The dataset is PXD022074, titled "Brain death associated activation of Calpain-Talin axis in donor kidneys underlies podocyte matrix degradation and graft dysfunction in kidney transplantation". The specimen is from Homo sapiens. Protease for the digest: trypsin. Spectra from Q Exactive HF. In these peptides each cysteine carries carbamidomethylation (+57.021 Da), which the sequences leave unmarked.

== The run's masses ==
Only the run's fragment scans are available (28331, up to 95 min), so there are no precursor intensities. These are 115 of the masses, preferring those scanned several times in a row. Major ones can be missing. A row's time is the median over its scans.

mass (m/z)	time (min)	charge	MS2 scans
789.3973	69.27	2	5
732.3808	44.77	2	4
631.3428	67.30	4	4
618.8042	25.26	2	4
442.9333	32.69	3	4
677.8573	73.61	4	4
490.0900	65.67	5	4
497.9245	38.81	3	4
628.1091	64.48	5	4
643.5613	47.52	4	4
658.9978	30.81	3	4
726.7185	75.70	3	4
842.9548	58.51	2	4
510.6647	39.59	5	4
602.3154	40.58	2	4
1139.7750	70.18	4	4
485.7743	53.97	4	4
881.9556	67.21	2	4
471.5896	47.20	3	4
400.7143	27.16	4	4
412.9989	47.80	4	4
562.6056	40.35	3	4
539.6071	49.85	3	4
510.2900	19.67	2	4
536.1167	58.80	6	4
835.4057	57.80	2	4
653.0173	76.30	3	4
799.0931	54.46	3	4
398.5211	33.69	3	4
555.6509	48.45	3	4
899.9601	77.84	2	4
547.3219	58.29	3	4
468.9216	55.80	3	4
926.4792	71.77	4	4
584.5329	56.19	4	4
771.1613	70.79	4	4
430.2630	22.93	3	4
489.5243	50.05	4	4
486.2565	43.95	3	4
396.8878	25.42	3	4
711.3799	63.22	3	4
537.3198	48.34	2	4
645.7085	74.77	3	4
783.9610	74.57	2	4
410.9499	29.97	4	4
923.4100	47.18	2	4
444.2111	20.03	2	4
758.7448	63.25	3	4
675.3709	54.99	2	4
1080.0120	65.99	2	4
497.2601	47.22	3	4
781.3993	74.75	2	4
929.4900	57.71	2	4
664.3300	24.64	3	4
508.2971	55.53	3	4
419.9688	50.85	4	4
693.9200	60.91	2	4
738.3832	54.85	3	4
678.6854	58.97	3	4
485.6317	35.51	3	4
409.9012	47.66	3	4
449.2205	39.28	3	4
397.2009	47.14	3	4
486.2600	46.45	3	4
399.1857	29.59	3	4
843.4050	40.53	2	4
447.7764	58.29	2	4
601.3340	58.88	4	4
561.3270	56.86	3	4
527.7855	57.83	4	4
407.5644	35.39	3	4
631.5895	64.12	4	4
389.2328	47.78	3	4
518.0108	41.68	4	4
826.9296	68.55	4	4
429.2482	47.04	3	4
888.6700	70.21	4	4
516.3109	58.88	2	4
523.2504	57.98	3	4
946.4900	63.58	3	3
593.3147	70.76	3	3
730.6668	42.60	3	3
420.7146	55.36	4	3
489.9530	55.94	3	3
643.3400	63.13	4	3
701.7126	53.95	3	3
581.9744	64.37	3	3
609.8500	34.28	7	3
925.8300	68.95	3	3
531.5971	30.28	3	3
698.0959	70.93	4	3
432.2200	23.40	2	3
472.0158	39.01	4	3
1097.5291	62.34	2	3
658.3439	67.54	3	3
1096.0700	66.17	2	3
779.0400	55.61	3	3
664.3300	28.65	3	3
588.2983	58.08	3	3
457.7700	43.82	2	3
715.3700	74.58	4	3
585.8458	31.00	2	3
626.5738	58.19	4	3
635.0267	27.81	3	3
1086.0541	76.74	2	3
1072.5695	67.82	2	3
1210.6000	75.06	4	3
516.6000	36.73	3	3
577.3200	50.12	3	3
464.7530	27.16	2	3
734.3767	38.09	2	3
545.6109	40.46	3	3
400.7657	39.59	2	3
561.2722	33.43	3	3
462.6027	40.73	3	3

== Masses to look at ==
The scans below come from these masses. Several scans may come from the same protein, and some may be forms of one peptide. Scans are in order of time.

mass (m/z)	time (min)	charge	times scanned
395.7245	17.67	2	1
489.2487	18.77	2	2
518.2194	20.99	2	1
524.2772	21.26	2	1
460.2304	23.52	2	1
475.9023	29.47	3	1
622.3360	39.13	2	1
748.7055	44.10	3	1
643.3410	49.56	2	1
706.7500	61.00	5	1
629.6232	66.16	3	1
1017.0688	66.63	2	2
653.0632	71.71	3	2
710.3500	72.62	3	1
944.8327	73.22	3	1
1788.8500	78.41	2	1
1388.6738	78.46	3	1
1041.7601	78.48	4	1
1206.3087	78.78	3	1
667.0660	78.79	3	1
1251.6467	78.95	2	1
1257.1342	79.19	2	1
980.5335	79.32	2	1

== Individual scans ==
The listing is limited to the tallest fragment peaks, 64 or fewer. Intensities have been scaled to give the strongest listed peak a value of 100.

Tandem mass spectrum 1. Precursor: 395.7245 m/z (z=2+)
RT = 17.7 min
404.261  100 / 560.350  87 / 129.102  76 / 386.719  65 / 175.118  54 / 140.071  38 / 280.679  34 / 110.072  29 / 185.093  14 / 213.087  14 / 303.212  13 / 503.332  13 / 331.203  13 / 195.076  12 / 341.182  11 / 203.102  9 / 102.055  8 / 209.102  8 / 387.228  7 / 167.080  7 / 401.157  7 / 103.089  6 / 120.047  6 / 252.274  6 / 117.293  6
Peak labels: 175.12 y1 +R; 303.21 y2 +K; 404.26 y3 +T; 503.33 y4 +V; 560.35 y5 +G; 280.68 y5++; 331.20 y6++ +T; 213.09 b2-H2O; 102.06 a1; 203.10 a2; 386.72 parent-H2O++
Leading candidate: ETGVTKR
Confidence: 0.99
Protein: Polyribonucleotide nucleotidyltransferase 1, mitochondrial (PNPT1, Q8TCS8)

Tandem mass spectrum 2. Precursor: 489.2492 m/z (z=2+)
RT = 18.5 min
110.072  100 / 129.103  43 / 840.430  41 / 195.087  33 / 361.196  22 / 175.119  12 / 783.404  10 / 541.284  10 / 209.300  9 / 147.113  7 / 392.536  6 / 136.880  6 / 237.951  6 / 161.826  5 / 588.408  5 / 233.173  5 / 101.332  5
Peak labels: 175.12 y1 +R; 541.28 y4 +TQH; 783.40 y6 +LE; 840.43 y7 +G; 195.09 b2 +HG; 110.07 Imm-H
Leading candidate: HGLETQHR
Confidence: 0.98
Protein: Protein Hook homolog 2 (HOOK2, Q96ED9)

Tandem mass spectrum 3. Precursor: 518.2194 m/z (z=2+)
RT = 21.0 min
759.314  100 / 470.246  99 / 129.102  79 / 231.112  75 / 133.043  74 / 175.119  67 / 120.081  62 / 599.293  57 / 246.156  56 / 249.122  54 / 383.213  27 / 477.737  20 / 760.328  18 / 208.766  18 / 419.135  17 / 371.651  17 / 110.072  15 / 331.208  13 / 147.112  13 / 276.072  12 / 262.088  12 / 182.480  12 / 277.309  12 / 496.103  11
Peak labels: 175.12 y1 +R; 246.16 y2 +A; 383.21 y3 +H; 470.25 y4 +S; 599.29 y5 +E; 759.31 y6 +C; 371.65 y6-NH3++; 419.14 b3-H2O; 249.12 a2; 110.07 Imm-H; 120.08 Imm-F; 133.04 Imm-C(cam)
Leading candidate: EFCESHAR
Confidence: 0.99
Protein: SH2B adapter protein 1 (SH2B1, Q9NRF2)

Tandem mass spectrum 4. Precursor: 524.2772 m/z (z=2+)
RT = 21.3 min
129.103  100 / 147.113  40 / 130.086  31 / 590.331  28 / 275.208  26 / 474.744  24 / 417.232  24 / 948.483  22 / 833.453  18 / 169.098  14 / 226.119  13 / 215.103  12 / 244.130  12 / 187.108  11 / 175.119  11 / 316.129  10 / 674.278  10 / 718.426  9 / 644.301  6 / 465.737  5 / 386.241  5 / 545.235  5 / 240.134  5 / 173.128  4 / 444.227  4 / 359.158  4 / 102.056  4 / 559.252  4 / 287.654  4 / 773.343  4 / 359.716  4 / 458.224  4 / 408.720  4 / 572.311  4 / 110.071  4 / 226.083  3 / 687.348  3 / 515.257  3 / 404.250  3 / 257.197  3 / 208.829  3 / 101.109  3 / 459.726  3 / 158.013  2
Peak labels: 147.11 y1 +K; 275.21 y2 +K; 404.25 y3 +E; 590.33 y4 +W; 718.43 y5 +K; 359.72 y5++; 833.45 y6 +D; 417.23 y6++; 948.48 y7 +D; 474.74 y7++; 215.10 b2 +VD; 458.22 b4 +DK; 644.30 b5 +W; 773.34 b6 +E; 129.10 y1-H2O; 130.09 y1-NH3; 257.20 y2-H2O; 386.24 y3-H2O; 408.72 y6-NH3++; 465.74 y7-H2O++; 187.11 a2; 244.13 DK internal; 316.13 WE internal; 359.16 DDK internal; 444.23 KWE internal; 545.24 DDKW internal; 559.25 DKWE internal; 101.11 Imm-K; 102.06 Imm-E
Leading candidate: VDDKWEKK
Confidence: 0.99
Protein: Vacuolar protein sorting-associated protein 35 (VPS35, Q96QK1)

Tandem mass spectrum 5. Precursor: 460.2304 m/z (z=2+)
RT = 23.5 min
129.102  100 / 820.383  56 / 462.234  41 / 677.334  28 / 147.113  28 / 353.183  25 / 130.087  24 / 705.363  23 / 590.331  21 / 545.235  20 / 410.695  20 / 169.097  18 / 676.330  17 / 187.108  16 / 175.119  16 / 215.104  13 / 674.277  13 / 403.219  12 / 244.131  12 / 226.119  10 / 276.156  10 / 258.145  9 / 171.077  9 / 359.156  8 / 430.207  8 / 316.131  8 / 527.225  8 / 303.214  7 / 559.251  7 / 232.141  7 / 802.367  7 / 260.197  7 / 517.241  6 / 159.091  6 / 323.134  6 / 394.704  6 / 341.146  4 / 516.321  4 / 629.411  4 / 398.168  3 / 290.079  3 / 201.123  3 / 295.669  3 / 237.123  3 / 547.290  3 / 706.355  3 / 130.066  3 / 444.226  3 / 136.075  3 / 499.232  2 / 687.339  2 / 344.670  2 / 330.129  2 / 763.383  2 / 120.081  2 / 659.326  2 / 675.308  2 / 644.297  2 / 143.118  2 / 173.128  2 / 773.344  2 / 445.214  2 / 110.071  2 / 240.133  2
Compared with scan 4, this peptide measures about 128.09 Da lighter. Recurring here: scan 4's b2, b5, b6 and y1. Shifted by that mass, divided by the ion's charge: that scan's b4 to 330.13 (b3 here), y3 to 276.16 (y2 here), y4 to 462.23 (y3 here), y5 to 590.33 (y4 here), y5++ to 295.67 (y4++ here).
Peak labels: 147.11 y1 +K; 276.16 y2 +E; 462.23 y3 +W; 590.33 y4 +K; 295.67 y4++; 705.36 y5 +D; 353.18 y5++; 820.38 y6 +D; 410.70 y6++; 215.10 b2 +VD; 330.13 b3 +D; 644.30 b5 +KW; 773.34 b6 +E; 129.10 y1-H2O; 130.09 y1-NH3; 258.15 y2-H2O; 444.23 y3-H2O; 445.21 y3-NH3; 687.34 y5-H2O; 344.67 y5-NH3++; 802.37 y6-H2O; 187.11 a2; 244.13 DK internal; 316.13 WE internal; 359.16 DDK internal; 430.21 DKW internal; 545.24 DDKW internal; 559.25 DKWE internal; 159.09 Imm-W
Leading candidate: VDDKWEK
Confidence: 0.99
Protein: Vacuolar protein sorting-associated protein 35 (VPS35, Q96QK1)

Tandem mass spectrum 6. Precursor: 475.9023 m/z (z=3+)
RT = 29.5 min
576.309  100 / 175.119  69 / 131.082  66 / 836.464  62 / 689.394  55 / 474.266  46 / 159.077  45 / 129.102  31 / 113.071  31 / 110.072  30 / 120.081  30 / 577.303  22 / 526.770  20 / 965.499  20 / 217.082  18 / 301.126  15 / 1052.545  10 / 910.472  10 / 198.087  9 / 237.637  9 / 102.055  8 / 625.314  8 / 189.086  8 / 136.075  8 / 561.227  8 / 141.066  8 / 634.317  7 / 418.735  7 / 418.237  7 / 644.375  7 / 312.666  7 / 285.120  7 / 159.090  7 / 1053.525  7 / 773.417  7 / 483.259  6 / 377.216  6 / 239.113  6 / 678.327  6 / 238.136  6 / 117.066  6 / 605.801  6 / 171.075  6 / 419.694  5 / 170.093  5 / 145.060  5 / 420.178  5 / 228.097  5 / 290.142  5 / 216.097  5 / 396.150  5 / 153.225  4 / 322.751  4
Peak labels: 175.12 y1 +R; 290.14 y2 +D; 418.24 y3 +K; 238.14 y4++ +G; 576.31 y5 +T; 689.39 y6 +I; 836.46 y7 +F; 418.74 y7++; 965.50 y8 +E; 483.26 y8++; 1052.55 y9 +S; 526.77 y9++; 577.30 y10++ +T; 605.80 y11++ +G; 634.32 y12++ +G; 159.08 b2 +AS; 216.10 b3 +G; 625.31 y12-H2O++; 141.07 b2-H2O; 198.09 b3-H2O; 131.08 a2; 117.07 SG-CO internal; 145.06 SG internal; 171.08 TS-H2O internal; 189.09 TS internal; 217.08 SE internal; 102.06 Imm-E; 120.08 Imm-F
Leading candidate: ASGGTSEFITGKDR
Confidence: 0.99
Protein: von Willebrand factor A domain-containing protein 5A (VWA5A, O00534)
Probable co-eluting peptide: LTHYHEGLPTTR (3+), giving 377.22 y3; 474.27 y4; 644.38 y6; 773.42 y7; 910.47 y8

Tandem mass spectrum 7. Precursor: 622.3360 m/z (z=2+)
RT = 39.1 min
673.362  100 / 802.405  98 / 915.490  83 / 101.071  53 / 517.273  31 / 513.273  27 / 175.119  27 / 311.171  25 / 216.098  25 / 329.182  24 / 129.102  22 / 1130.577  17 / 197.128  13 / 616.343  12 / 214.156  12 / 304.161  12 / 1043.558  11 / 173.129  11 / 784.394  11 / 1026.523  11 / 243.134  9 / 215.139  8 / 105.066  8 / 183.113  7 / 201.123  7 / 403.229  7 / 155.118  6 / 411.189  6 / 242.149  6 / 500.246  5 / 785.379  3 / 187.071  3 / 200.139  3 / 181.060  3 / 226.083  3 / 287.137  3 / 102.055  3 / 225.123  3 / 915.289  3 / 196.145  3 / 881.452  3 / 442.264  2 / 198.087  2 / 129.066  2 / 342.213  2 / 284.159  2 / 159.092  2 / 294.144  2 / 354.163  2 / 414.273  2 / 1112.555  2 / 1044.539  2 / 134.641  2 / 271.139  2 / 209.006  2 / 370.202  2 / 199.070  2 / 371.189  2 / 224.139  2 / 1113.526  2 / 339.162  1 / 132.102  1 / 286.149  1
Peak labels: 175.12 y1 +R; 304.16 y2 +E; 403.23 y3 +V; 517.27 y4 +N; 616.34 y5 +V; 673.36 y6 +G; 802.41 y7 +E; 915.49 y8 +L; 1130.58 y10 +SQ; 201.12 b2 +LS; 329.18 b3 +Q; 442.26 b4 +L; 286.15 y2-H2O; 287.14 y2-NH3; 500.25 y4-NH3; 784.39 y7-H2O; 785.38 y7-NH3; 1026.52 y9-NH3; 513.27 y9-H2O++; 183.11 b2-H2O; 311.17 b3-H2O; 173.13 a2; 414.27 a4; 187.07 EG internal; 198.09 SQ-H2O internal; 214.16 QL-CO internal; 215.14 LE-CO internal; 216.10 SQ internal; 225.12 LE-H2O internal; 242.15 QL internal; 243.13 LE internal; 271.14 GVN internal; 371.19 QLE internal; 101.07 Imm-Q; 102.06 Imm-E
Leading candidate: LSQLEGVNVER
Confidence: 0.99
Protein: Vacuolar protein sorting-associated protein 35 (VPS35, Q96QK1)

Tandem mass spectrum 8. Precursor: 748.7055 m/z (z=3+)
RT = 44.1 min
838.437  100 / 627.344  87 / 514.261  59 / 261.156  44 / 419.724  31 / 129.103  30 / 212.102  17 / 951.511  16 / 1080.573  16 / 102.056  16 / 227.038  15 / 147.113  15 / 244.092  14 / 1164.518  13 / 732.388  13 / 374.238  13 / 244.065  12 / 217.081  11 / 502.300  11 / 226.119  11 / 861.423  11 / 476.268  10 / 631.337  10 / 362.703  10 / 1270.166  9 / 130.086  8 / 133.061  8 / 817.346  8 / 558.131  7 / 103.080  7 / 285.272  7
Peak labels: 147.11 y1 +K; 261.16 y2 +N; 374.24 y3 +I; 502.30 y4 +Q; 631.34 y5 +E; 732.39 y6 +T; 861.42 y7 +E; 1164.52 y10 +SSE; 514.26 b4; 627.34 b5 +L; 362.70 b6++ +P; 838.44 b7 +N; 419.72 b7++; 951.51 b8 +L; 476.27 b8++; 1080.57 b9 +E; 129.10 y1-H2O; 130.09 y1-NH3; 212.10 PN internal; 217.08 ES internal; 102.06 Imm-E
Leading candidate: IREDLPNLESSEETEQINK
Confidence: 0.99
Protein: Vacuolar protein sorting-associated protein 35 (VPS35, Q96QK1)

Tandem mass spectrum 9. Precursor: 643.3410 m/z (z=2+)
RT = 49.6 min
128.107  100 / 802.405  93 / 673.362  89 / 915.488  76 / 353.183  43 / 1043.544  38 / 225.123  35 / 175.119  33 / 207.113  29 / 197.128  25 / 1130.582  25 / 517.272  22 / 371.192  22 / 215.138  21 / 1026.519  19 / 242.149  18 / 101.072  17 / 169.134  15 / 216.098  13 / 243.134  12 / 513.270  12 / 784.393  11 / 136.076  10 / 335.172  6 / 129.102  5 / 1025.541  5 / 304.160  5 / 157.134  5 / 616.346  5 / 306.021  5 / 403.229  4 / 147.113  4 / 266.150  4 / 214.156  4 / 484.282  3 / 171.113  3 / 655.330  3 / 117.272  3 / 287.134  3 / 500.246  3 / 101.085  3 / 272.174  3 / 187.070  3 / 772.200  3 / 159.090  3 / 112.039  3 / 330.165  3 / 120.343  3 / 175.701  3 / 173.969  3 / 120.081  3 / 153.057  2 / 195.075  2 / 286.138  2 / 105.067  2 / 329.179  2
Against scan 7, this peptide measures about 42.01 Da heavier. Recurring here: scan 7's y2, y3, y4, y5, y6, y7, y8 and y10. Moved by the same mass: that scan's b2 to 243.13, b3 to 371.19, b4 to 484.28.
Peak labels: 175.12 y1 +R; 304.16 y2 +E; 403.23 y3 +V; 517.27 y4 +N; 616.35 y5 +V; 673.36 y6 +G; 802.41 y7 +E; 915.49 y8 +L; 1043.54 y9 +Q; 1130.58 y10 +S; 243.13 b2 +[Acetyl]-LS; 371.19 b3 +Q; 484.28 b4 +L; 287.13 y2-NH3; 500.25 y4-NH3; 784.39 y7-H2O; 1025.54 y9-H2O; 1026.52 y9-NH3; 513.27 y9-H2O++; 225.12 b2-H2O; 353.18 b3-H2O; 128.11 a1; 215.14 a2; 187.07 EG internal; 214.16 QL-CO internal; 216.10 SQ internal; 242.15 QL internal; 286.14 EGV internal; 329.18 SQL internal; 101.07 Imm-Q
Leading candidate: [Acetyl]-LSQLEGVNVER
Confidence: 0.85
Protein: Vacuolar protein sorting-associated protein 35 (VPS35, Q96QK1)

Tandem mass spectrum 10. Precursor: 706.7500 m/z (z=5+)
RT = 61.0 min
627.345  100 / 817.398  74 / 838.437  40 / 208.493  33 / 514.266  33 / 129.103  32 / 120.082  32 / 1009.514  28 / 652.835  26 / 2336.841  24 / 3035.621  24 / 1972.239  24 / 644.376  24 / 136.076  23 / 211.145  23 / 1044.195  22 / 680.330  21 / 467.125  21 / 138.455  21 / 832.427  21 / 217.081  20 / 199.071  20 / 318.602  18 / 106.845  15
Peak labels: 652.84 y10++; 1009.51 y16++; 817.40 y20+++; 514.27 b4; 627.35 b5 +L; 838.44 b7 +PN; 199.07 ES-H2O internal; 211.15 LP internal; 217.08 ES internal; 120.08 Imm-F
Leading candidate: IREDLPNLESSEETEQINKHFHN[Deamidated]TLEHLR
Confidence: 0.40
Also possible: IREDLPNLESSEETEQIN[Deamidated]KHFHNTLEHLR, probability 0.05
The peaks do not settle the modification site.
Protein: Vacuolar protein sorting-associated protein 35 (VPS35, Q96QK1), if the peptide is right

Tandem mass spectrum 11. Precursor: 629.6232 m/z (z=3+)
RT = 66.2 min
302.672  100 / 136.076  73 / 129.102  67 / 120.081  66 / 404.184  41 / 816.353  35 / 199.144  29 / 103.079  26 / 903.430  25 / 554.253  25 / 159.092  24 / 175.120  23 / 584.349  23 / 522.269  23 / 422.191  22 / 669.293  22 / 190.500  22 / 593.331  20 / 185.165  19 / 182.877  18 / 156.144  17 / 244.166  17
Peak labels: 175.12 y1 +R; 554.25 y4 +YES; 669.29 y5 +D; 816.35 y6 +F; 422.19 b3 +HFH; 404.18 b3-H2O; 120.08 Imm-F; 136.08 Imm-Y
Leading candidate: HFHPLFEYFDYESR
Confidence: 0.90
Protein: Vacuolar protein sorting-associated protein 35 (VPS35, Q96QK1)

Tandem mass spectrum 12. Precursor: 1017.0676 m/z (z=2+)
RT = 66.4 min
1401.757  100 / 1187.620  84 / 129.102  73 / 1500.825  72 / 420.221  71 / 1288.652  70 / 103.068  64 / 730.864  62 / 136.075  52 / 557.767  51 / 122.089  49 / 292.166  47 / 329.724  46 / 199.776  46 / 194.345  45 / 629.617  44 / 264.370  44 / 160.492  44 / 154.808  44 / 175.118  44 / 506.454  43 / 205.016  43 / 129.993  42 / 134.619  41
Peak labels: 175.12 y1 +R; 1187.62 y10; 1288.65 y11 +T; 1401.76 y12 +L; 1500.83 y13 +V; 292.17 b2 +YK; 420.22 b3 +Q; 136.08 Imm-Y
Leading candidate: YKQIVLTGILEQVVNCR
Confidence: 0.90
Protein: Vacuolar protein sorting-associated protein 35 (VPS35, Q96QK1)

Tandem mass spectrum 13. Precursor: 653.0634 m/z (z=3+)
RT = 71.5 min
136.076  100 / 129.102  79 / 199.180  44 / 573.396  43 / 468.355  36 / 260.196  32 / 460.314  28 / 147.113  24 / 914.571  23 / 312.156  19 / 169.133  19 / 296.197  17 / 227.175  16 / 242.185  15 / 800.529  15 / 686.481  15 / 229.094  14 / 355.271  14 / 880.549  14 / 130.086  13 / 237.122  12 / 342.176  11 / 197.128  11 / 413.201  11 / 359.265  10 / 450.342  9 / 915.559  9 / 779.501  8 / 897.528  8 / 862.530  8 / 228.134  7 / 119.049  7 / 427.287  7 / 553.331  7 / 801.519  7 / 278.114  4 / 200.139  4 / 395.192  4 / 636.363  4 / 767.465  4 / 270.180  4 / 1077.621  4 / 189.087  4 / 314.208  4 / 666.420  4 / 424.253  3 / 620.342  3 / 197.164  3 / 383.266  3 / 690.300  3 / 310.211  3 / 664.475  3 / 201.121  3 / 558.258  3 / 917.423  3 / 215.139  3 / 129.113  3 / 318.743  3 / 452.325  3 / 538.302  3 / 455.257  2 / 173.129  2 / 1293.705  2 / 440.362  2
Peak labels: 147.11 y1 +K; 260.20 y2 +L; 359.27 y3 +V; 460.31 y4 +T; 573.40 y5 +L; 686.48 y6 +I; 800.53 y7 +N; 914.57 y8 +N; 1077.62 y9 +Y; 1293.71 y11 +DT; 227.18 b2 +LL; 355.27 b3 +K; 468.36 b4 +I; 664.48 b6 +PV; 779.50 b7 +D; 880.55 b8 +T; 129.10 y1-H2O; 130.09 y1-NH3; 242.19 y2-H2O; 169.13 b3-H2O++; 450.34 b4-H2O; 862.53 b8-H2O; 199.18 a2; 440.36 a4; 173.13 TV-CO internal; 197.13 PV internal; 200.14 NI-CO internal; 201.12 TV internal; 215.14 LT internal; 228.13 NI internal; 229.09 NN internal; 278.11 YN internal; 296.20 LTV-H2O internal; 310.21 IPV internal; 312.16 PVD internal; 314.21 LTV internal; 342.18 NNI internal; 413.20 PVDT internal; 427.29 ILTV internal; 452.33 LKIP internal; 455.26 NNIL internal; 136.08 Imm-Y
Leading candidate: LLKIPVDTYNNILTVLK
Confidence: 0.99
Protein: Vacuolar protein sorting-associated protein 35 (VPS35, Q96QK1)

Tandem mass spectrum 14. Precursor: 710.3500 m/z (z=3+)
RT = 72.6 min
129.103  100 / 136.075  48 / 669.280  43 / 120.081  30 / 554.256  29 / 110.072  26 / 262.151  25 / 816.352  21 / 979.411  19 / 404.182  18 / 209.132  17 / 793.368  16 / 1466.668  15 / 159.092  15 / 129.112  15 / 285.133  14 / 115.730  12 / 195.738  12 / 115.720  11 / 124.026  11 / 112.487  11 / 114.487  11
Peak labels: 262.15 y2 +SR; 554.26 y4 +YE; 669.28 y5 +D; 816.35 y6 +F; 979.41 y7 +Y; 285.13 HF internal; 110.07 Imm-H; 120.08 Imm-F; 129.11 Imm-R; 136.08 Imm-Y
Leading candidate: LKHFHPLFEYFDYESR via the M+1 peak
Confidence: 0.90
Protein: Vacuolar protein sorting-associated protein 35 (VPS35, Q96QK1)

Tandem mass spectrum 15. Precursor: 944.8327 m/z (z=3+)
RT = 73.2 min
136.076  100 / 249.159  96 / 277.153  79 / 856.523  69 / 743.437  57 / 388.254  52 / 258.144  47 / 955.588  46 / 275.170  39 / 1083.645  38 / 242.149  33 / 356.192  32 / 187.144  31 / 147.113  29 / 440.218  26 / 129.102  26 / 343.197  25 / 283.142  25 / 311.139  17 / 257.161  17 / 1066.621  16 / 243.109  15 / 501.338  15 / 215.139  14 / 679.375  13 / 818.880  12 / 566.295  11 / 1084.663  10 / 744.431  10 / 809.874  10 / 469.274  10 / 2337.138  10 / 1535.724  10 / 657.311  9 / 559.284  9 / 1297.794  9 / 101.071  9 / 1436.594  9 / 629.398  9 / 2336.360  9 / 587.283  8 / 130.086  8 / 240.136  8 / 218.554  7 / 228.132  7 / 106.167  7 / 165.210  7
Peak labels: 147.11 y1 +K; 275.17 y2 +Q; 388.25 y3 +I; 501.34 y4 +L; 629.40 y5 +Q; 743.44 y6 +N; 856.52 y7 +L; 955.59 y8 +V; 1083.65 y9 +Q; 1297.79 y11 +TI; 277.15 b2 +YI; 440.22 b3 +Y; 587.28 b4 +F; 1535.72 b12; 818.88 b13++ +T; 129.10 y1-H2O; 130.09 y1-NH3; 257.16 y2-H2O; 258.14 y2-NH3; 1066.62 y9-NH3; 809.87 b13-H2O++; 249.16 a2; 187.14 TI-CO internal; 215.14 TI internal; 228.13 QV internal; 242.15 IQ internal; 243.11 NQ internal; 283.14 YF-CO internal; 311.14 YF internal; 343.20 TIQ internal; 356.19 LNQ internal; 469.27 LNQL internal; 101.07 Imm-Q; 136.08 Imm-Y
Leading candidate: YIYFYEKENDAVTIQVLNQLIQK
Confidence: 0.99
Protein: Vacuolar protein sorting-associated protein 35 (VPS35, Q96QK1)

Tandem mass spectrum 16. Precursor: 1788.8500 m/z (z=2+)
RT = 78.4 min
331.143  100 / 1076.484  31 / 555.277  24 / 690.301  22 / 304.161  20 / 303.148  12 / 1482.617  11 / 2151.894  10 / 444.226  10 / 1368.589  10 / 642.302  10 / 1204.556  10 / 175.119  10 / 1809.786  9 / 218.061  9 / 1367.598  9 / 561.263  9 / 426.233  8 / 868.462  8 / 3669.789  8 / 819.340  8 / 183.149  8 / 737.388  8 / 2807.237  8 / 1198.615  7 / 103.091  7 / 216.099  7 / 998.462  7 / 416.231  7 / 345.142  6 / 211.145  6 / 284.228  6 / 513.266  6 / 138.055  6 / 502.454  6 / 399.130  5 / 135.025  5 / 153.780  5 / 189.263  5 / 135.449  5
Peak labels: 175.12 y1 +R; 304.16 y2 +E; 561.26 y4 +QE; 690.30 y5 +E; 819.34 y6 +E; 1076.48 y9 +GSL; 1204.56 y10 +Q; 1367.60 y11 +Y; 1482.62 y12 +D; 218.06 b2 +CG; 331.14 b3 +I; 444.23 b4 +L; 1198.62 b11; 303.15 a3; 416.23 a4; 183.15 LP-CO internal; 211.15 LP internal; 216.10 SQ internal; 345.14 SQE internal; 426.23 PISQ internal; 555.28 PISQE internal
Leading candidate: CGILPISQESLLLGDVAYYDYQGSLEEQEER via the M+2 peak
Confidence: 0.85
Protein: Gamma-adducin (ADD3, Q9UEY8)

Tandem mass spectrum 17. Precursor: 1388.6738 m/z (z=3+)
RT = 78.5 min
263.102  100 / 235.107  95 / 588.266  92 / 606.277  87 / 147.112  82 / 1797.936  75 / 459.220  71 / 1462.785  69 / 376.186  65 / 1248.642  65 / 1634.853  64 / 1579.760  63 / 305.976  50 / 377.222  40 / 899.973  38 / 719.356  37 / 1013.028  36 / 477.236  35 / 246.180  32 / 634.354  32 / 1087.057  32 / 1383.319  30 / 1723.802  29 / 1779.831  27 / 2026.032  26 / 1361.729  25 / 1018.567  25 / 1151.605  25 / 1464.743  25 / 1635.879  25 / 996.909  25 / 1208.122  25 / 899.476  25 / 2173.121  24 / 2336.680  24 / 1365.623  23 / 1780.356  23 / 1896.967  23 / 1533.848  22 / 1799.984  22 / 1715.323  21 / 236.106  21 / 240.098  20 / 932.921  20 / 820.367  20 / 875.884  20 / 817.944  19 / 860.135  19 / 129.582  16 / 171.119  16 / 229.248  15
Peak labels: 147.11 y1 +K; 246.18 y2 +V; 377.22 y3 +M; 634.35 y6 +TGV; 1018.57 y9 +IRD; 1248.64 y11 +TE; 1361.73 y12 +I; 1462.79 y13 +T; 1533.85 y14 +A; 1634.85 y15 +T; 817.94 y15++; 1797.94 y16 +Y; 899.48 y16++; 1013.03 y19++ +GAV; 263.10 b2 +DF; 376.19 b3 +I; 477.24 b4 +T; 606.28 b5 +E; 719.36 b6 +I; 1365.62 b11; 875.88 b14++ +EQQ; 459.22 b4-H2O; 588.27 b5-H2O; 235.11 a2; 899.97 y16++ M+1
Leading candidate: DFITEICKDDQEQQLEFGAVYTATITEIRDTGVMVK
Confidence: 0.99
Protein: Polyribonucleotide nucleotidyltransferase 1, mitochondrial (PNPT1, Q8TCS8)

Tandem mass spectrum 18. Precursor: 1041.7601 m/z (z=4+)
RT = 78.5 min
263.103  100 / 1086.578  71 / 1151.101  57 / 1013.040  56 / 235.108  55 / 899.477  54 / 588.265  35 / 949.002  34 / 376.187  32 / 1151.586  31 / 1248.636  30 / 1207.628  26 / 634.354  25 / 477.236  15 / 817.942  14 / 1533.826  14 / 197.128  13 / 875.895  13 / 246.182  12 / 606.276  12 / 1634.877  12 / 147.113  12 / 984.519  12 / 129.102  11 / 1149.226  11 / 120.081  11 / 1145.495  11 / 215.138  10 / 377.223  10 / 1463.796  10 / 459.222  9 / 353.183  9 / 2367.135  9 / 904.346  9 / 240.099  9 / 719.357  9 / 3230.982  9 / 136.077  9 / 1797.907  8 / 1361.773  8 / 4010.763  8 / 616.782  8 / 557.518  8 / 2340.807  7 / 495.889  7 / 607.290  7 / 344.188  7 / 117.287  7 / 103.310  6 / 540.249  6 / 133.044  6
The same neutral mass as scan 17, in a different charge state and at about the same time. Recurring here: scan 17's y3, y6, y14, y15, y15++, y16, y16++ and y19++.
Peak labels: 147.11 y1 +K; 246.18 y2 +V; 377.22 y3 +M; 634.35 y6 +TGV; 1533.83 y14; 1634.88 y15 +T; 817.94 y15++; 1797.91 y16 +Y; 899.48 y16++; 949.00 y17++ +V; 984.52 y18++ +A; 1013.04 y19++ +G; 1086.58 y20++ +F; 1151.10 y21++ +E; 1207.63 y22++ +L; 1149.23 y30+++; 263.10 b2 +DF; 376.19 b3 +I; 477.24 b4 +T; 606.28 b5 +E; 719.36 b6 +I; 875.90 b14++; 129.10 y1-H2O; 459.22 b4-H2O; 588.27 b5-H2O; 235.11 a2; 197.13 IT-H2O internal; 215.14 IT internal; 120.08 Imm-F; 133.04 Imm-C(cam); 136.08 Imm-Y
Leading candidate: DFITEICKDDQEQQLEFGAVYTATITEIRDTGVMVK
Confidence: 0.99
Protein: Polyribonucleotide nucleotidyltransferase 1, mitochondrial (PNPT1, Q8TCS8)

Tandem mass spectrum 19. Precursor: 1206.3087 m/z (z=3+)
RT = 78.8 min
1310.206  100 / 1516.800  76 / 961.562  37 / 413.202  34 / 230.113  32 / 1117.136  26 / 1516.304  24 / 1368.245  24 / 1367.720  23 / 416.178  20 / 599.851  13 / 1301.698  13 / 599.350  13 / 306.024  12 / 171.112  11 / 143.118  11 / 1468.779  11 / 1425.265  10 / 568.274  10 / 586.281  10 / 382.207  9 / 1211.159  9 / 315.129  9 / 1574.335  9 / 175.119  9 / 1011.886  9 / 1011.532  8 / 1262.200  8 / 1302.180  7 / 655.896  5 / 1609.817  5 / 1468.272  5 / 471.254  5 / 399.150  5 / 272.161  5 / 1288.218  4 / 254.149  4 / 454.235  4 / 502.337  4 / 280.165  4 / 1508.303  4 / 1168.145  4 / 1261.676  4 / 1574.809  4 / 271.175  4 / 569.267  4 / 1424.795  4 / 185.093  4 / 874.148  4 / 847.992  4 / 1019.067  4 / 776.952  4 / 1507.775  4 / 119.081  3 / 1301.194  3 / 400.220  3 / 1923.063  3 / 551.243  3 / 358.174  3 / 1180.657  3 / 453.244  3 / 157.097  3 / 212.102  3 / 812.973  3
Peak labels: 175.12 y1 +R; 502.34 y4 +TLL; 599.35 y10++; 655.90 y11++ +L; 776.95 y13++ +EI; 847.99 y15++ +AA; 961.56 y17++ +NL; 1019.07 y18++ +D; 1117.14 y20++ +PV; 1211.16 y22++ +ST; 1261.68 y23++ +T; 1310.21 y24++ +P; 1367.72 y25++ +D; 1516.30 y28++ +PSL; 171.11 b2 +GL; 272.16 b3 +T; 400.22 b4 +Q; 471.25 b5 +A; 586.28 b6 +D; 271.18 y2-NH3; 1180.66 y10-NH3; 1301.19 y24-H2O++; 1301.70 y24-NH3++; 254.15 b3-H2O; 382.21 b4-H2O; 453.24 b5-H2O; 454.24 b5-NH3; 568.27 b6-H2O; 569.27 b6-NH3; 143.12 a2; 157.10 PS-CO internal; 185.09 PS internal; 212.10 TQ-H2O internal; 230.11 TQ internal; 315.13 QAD internal; 413.20 DPSL internal; 416.18 TQAD internal; 599.85 y10++ M+1; 1516.80 y28++ M+1
Leading candidate: GLTQADPSLDPTSTPVDNLAAEILPAELRETLLR
Confidence: 0.99
Protein: Protein Hook homolog 2 (HOOK2, Q96ED9)

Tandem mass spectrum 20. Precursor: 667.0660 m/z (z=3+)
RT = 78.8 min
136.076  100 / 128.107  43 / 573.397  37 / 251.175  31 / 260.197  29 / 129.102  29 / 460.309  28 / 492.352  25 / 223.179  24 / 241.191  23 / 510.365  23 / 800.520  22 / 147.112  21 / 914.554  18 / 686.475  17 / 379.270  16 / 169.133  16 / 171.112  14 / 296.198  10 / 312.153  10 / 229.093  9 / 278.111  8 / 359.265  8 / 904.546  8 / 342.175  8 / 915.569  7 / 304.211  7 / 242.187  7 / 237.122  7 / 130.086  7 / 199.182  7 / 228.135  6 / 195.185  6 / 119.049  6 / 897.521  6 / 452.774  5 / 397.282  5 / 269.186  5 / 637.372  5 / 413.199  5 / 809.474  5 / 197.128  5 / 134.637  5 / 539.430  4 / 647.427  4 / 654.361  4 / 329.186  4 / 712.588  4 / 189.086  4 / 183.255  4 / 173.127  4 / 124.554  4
Relative to scan 13, this peptide measures about 42.01 Da heavier. The peaks in common include that scan's y1, y2, y3, y4, y5, y6, y7 and y8. Moved by the same mass: that scan's b2 to 269.19, b3 to 397.28, b4 to 510.37.
Peak labels: 147.11 y1 +K; 260.20 y2 +L; 359.27 y3 +V; 460.31 y4 +T; 573.40 y5 +L; 686.48 y6 +I; 800.52 y7 +N; 914.55 y8 +N; 269.19 b2 +[Acetyl]-LL; 397.28 b3 +K; 510.37 b4 +I; 304.21 b5++ +P; 129.10 y1-H2O; 130.09 y1-NH3; 242.19 y2-H2O; 251.18 b2-H2O; 379.27 b3-H2O; 492.35 b4-H2O; 904.55 b8-H2O; 452.77 b8-H2O++; 128.11 a1; 241.19 a2; 169.13 PV-CO internal; 197.13 PV internal; 228.14 NI internal; 229.09 NN internal; 278.11 YN internal; 312.15 PVD internal; 342.18 NNI internal; 136.08 Imm-Y
Leading candidate: [Acetyl]-LLKIPVDTYNNILTVLK
Confidence: 0.85
Protein: Vacuolar protein sorting-associated protein 35 (VPS35, Q96QK1)

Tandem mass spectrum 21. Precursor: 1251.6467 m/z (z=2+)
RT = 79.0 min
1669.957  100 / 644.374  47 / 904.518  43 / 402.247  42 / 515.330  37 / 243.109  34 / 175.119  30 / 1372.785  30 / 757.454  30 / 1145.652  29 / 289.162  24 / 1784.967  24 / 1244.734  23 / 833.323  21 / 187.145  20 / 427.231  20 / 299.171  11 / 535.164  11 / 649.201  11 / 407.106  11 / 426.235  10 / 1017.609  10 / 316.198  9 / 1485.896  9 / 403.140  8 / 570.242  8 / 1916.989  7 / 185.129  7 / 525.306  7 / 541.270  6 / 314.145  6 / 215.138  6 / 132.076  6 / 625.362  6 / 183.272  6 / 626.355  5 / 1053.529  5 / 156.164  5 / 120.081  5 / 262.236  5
Peak labels: 175.12 y1 +R; 289.16 y2 +N; 402.25 y3 +L; 515.33 y4 +I; 644.37 y5 +E; 757.45 y6 +I; 904.52 y7 +F; 1017.61 y8 +L; 1145.65 y9 +Q; 1244.73 y10 +V; 1372.79 y11 +Q; 1485.90 y12 +L; 1669.96 y14 +PS; 1784.97 y15 +D; 185.13 b2 +IA; 299.17 b3 +N; 427.23 b4 +Q; 833.32 b7 +CMD; 626.36 y5-H2O; 570.24 b5-NH3; 243.11 NQ internal; 314.15 ANQ internal; 403.14 NQC internal; 407.11 CMD internal; 426.24 PSLQ internal; 525.31 PSLQV internal; 535.16 QCMD internal; 120.08 Imm-F
Leading candidate: IANQCMDPSLQVQLFIEILNR
Confidence: 0.99
Protein: Vacuolar protein sorting-associated protein 35 (VPS35, Q96QK1)

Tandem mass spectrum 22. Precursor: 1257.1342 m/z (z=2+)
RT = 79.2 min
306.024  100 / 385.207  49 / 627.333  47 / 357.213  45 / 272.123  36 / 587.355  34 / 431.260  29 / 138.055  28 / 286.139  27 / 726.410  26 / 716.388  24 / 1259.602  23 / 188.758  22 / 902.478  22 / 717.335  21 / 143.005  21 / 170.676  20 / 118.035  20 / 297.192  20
Peak labels: 431.26 y4; 587.36 y6 +GV; 716.39 y7 +E; 902.48 y8 +W; 272.12 b3 +VGD; 385.21 b4 +I; 627.33 b6 +IE; 726.41 b7 +V; 357.21 a4; 286.14 GDI internal
Leading candidate: VGDIIEVVGEVEEGWWEGVLNGK
Confidence: 0.90
Protein: SH3 domain-containing kinase-binding protein 1 (SH3KBP1, Q96B97)

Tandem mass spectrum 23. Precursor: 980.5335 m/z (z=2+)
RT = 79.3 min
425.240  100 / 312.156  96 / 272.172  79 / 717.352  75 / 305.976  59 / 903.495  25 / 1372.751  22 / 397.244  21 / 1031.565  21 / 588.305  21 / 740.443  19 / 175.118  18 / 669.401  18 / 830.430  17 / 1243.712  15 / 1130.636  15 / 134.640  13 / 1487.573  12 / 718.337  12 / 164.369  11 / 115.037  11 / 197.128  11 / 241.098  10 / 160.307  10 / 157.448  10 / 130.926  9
Peak labels: 175.12 y1 +R; 272.17 y2 +P; 669.40 y6; 740.44 y7 +A; 903.50 y8 +Y; 1031.57 y9 +Q; 1130.64 y10 +V; 1243.71 y11 +L; 1372.75 y12 +E; 197.13 b2 +[Delta:H(2)C(2)]-VA; 312.16 b3 +D; 425.24 b4 +L; 588.31 b5 +Y; 717.35 b6 +E; 830.43 b7 +L; 397.24 a4
Leading candidate: [Delta:H(2)C(2)]-VADLYELVQYAGNIIPR
Confidence: 0.90
Protein: Vacuolar protein sorting-associated protein 35 (VPS35, Q96QK1)

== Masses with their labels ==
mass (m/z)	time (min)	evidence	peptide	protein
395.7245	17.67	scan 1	ETGVTKR	PNPT1
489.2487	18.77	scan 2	HGLETQHR	HOOK2
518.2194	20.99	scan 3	EFCESHAR	SH2B1
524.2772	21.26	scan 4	VDDKWEKK	VPS35
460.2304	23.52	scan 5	VDDKWEK	VPS35
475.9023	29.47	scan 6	ASGGTSEFITGKDR	VWA5A
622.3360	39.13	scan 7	LSQLEGVNVER	VPS35
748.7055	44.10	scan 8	IREDLPNLESSEETEQINK	VPS35
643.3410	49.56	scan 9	[Acetyl]-LSQLEGVNVER	VPS35
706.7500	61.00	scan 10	IREDLPNLESSEETEQINKHFHN[Deamidated]TLEHLR (only a guess)	VPS35, if the peptide is right
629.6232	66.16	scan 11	HFHPLFEYFDYESR	VPS35
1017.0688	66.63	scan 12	YKQIVLTGILEQVVNCR	VPS35
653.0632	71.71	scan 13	LLKIPVDTYNNILTVLK	VPS35
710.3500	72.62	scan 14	LKHFHPLFEYFDYESR via the M+1 peak	VPS35
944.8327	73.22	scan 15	YIYFYEKENDAVTIQVLNQLIQK	VPS35
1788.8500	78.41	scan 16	CGILPISQESLLLGDVAYYDYQGSLEEQEER via the M+2 peak	ADD3
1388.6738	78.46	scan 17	DFITEICKDDQEQQLEFGAVYTATITEIRDTGVMVK	PNPT1
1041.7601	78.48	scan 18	DFITEICKDDQEQQLEFGAVYTATITEIRDTGVMVK	PNPT1
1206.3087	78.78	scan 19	GLTQADPSLDPTSTPVDNLAAEILPAELRETLLR	HOOK2
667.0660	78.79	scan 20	[Acetyl]-LLKIPVDTYNNILTVLK	VPS35
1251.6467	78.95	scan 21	IANQCMDPSLQVQLFIEILNR	VPS35
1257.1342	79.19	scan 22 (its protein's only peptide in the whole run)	VGDIIEVVGEVEEGWWEGVLNGK	SH3KBP1 (rests on one peptide)
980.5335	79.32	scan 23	[Delta:H(2)C(2)]-VADLYELVQYAGNIIPR	VPS35

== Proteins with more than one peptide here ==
- Scans 1, 17 and 18: 2 peptides of Polyribonucleotide nucleotidyltransferase 1, mitochondrial (PNPT1, Q8TCS8). These scans cover residues 265-271 and 662-697 of its 783 residues.
- Scans 2 and 19: 2 peptides of Protein Hook homolog 2 (HOOK2, Q96ED9). These scans cover residues 430-463 and 497-504 of its 719 residues.
- Scans 4, 5, 7, 8, 9, 11, 12, 13, 14, 15, 20, 21 and 23: 11 peptides of Vacuolar protein sorting-associated protein 35 (VPS35, Q96QK1). These scans cover residues 91-107, 227-254, 401-433, 549-556 and 706-768 of its 796 residues. Scan 10 may belong here too.